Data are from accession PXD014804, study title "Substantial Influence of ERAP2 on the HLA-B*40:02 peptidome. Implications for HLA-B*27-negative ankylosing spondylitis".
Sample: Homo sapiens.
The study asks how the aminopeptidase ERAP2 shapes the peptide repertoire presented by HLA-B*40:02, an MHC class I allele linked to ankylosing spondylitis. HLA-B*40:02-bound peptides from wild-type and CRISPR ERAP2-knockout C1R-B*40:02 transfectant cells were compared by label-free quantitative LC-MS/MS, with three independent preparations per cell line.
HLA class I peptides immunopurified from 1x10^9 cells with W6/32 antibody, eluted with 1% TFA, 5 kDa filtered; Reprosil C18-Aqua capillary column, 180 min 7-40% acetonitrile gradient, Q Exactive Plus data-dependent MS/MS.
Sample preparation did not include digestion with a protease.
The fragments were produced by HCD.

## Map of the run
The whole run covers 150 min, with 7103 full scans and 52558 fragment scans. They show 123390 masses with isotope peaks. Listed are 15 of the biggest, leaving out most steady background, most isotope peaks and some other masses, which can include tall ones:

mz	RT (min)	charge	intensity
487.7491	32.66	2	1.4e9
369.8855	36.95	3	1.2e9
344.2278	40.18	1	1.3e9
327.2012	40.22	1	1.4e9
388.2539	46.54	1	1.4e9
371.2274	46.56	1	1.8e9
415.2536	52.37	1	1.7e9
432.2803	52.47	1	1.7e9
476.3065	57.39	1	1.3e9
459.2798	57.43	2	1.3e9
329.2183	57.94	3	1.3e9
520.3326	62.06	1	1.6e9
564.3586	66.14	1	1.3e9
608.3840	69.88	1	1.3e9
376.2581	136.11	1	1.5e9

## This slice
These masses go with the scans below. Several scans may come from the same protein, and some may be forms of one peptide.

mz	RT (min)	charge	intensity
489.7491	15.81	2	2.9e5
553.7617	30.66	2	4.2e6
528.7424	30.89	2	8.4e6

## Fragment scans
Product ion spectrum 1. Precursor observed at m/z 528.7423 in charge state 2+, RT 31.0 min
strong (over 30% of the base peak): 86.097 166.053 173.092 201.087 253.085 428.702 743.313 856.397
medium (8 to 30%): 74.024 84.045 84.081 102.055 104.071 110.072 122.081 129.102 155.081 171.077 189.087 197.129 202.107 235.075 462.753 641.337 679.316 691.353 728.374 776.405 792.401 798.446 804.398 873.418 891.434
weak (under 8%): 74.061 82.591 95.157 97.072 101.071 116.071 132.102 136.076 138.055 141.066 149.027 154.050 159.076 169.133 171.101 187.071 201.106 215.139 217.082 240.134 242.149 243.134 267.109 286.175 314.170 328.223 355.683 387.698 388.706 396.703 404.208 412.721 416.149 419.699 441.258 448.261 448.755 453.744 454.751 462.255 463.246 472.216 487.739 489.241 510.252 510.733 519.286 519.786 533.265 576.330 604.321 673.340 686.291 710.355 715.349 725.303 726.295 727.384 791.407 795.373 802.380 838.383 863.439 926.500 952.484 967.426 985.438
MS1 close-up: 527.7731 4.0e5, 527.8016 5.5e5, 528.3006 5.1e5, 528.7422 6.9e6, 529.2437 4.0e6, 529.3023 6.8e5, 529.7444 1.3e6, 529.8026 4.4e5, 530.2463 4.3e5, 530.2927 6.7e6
Assignments: Imm-E-H2O (84.045); Imm-L/I (86.097); Imm-E (102.055); Imm-Y (136.076); y1+ (166.053); a2+ (173.092); y2-CH4SO+ (189.087); b2+ (201.087); internal EI-CO (215.139); y2-H2O+ (235.075); internal EI (243.134); y2+ (253.085); a3+ (286.175); b3+ (314.170); y7-CH4SO++ (396.703); y3+ (416.149); y7-H2O++ (419.699); y7++ (428.702); internal IGRN (441.258); b6+ (641.337); y6-CH4SO+ (679.316); y5+ (686.291); y6-H2O+ (725.303); y6+ (743.313); a7+ (776.405); y7-CH4SO+ (792.401); b7+ (804.398); y7-H2O+ (838.383); y7+ (856.397); a8+ (863.439); b8-H2O+ (873.418); b8+ (891.434); y8-H2O+ (967.426); y8+ (985.438)
Potential peptides:
1) AEIGRNYSM[+15.9949], probability 99%
From: E3 SUMO-protein ligase PIAS1 (PIAS1, O75925)

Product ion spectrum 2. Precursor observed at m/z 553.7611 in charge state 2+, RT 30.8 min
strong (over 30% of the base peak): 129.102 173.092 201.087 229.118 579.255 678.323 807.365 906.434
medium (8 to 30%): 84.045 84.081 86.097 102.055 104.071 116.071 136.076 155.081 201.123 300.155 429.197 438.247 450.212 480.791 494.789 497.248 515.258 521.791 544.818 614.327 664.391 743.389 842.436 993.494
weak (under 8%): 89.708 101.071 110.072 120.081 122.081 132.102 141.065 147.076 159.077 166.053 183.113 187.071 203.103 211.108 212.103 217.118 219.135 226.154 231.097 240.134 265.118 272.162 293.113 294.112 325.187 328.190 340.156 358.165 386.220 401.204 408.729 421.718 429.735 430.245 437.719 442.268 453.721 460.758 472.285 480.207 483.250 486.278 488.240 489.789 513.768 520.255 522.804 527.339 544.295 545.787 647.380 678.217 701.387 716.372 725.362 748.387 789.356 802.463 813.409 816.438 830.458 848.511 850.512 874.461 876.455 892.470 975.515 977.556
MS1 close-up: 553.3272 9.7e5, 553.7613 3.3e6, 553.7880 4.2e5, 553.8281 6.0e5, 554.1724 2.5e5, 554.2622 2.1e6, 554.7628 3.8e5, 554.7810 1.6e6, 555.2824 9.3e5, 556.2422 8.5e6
Assignments: Imm-E-H2O (84.045); Imm-E (102.055); y2+ (147.076); a2+ (173.092); b2+ (201.087); a3+ (272.162); y3+ (294.112); b3+ (300.155); a4+ (401.204); b4+ (429.197); y4+ (450.212); y8++ (453.721); y5-CH4SO+ (515.258); y5+ (579.255); y6-CH4SO+ (614.327); y6+ (678.323); y7-H2O+ (789.356); y7+ (807.365); b7+ (813.409); y8-CH4SO+ (842.436); y8+ (906.434)
Potential peptides:
1) AEVEVERM[+15.9949]GA, probability 99%
From: Coiled-coil alpha-helical rod protein 1 (CCHCR1, Q8TD31)
Probably mixed in: KELRHPNIV (2+, m/z 553.33): y4+ (442.268); b5+ (664.391); y7+ (848.511); y8+ (977.556)

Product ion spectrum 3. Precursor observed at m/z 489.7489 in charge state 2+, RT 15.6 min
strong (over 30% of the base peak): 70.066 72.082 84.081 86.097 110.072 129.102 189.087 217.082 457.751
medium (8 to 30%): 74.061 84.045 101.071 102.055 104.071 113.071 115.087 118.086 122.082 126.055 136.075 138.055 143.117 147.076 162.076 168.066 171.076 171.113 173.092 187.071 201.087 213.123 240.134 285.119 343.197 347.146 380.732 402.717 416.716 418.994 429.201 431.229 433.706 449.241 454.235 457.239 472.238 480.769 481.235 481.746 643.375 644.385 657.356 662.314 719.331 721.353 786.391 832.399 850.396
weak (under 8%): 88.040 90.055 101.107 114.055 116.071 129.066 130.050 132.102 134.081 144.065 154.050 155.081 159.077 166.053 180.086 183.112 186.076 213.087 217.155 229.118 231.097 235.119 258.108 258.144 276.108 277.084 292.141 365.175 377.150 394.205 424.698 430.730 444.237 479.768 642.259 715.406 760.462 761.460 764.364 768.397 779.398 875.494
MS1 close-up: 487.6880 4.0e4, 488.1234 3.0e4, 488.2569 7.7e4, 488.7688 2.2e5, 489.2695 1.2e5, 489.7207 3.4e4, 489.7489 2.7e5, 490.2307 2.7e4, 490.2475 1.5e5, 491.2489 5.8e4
Assignments: Imm-E-H2O (84.045); Imm-K-NH3 (84.081); Imm-L/I (86.097); y1+ (90.055); a1+ (101.107); Imm-E (102.055); y2-H2O+ (129.066); y2+ (147.076); b2-H2O+ (240.134); b2+ (258.144); b7++ (416.716); precursor-CH4SO++ (457.751); precursor-NH3++ (481.235); y7-CH4SO+ (657.356); b5+ (662.314); b6+ (719.331); y7+ (721.353); y8-H2O+ (832.399); y8+ (850.396)
Potential peptides:
1) KEM[+15.9949]EKGLGA, probability 90%
From: Hexokinase-2 (HK2, P52789)

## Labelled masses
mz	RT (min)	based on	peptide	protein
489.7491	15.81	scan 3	KEM[+15.9949]EKGLGA	HK2
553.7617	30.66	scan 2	AEVEVERM[+15.9949]GA	CCHCR1
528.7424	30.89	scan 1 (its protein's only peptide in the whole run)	AEIGRNYSM[+15.9949]	PIAS1 (rests on one peptide)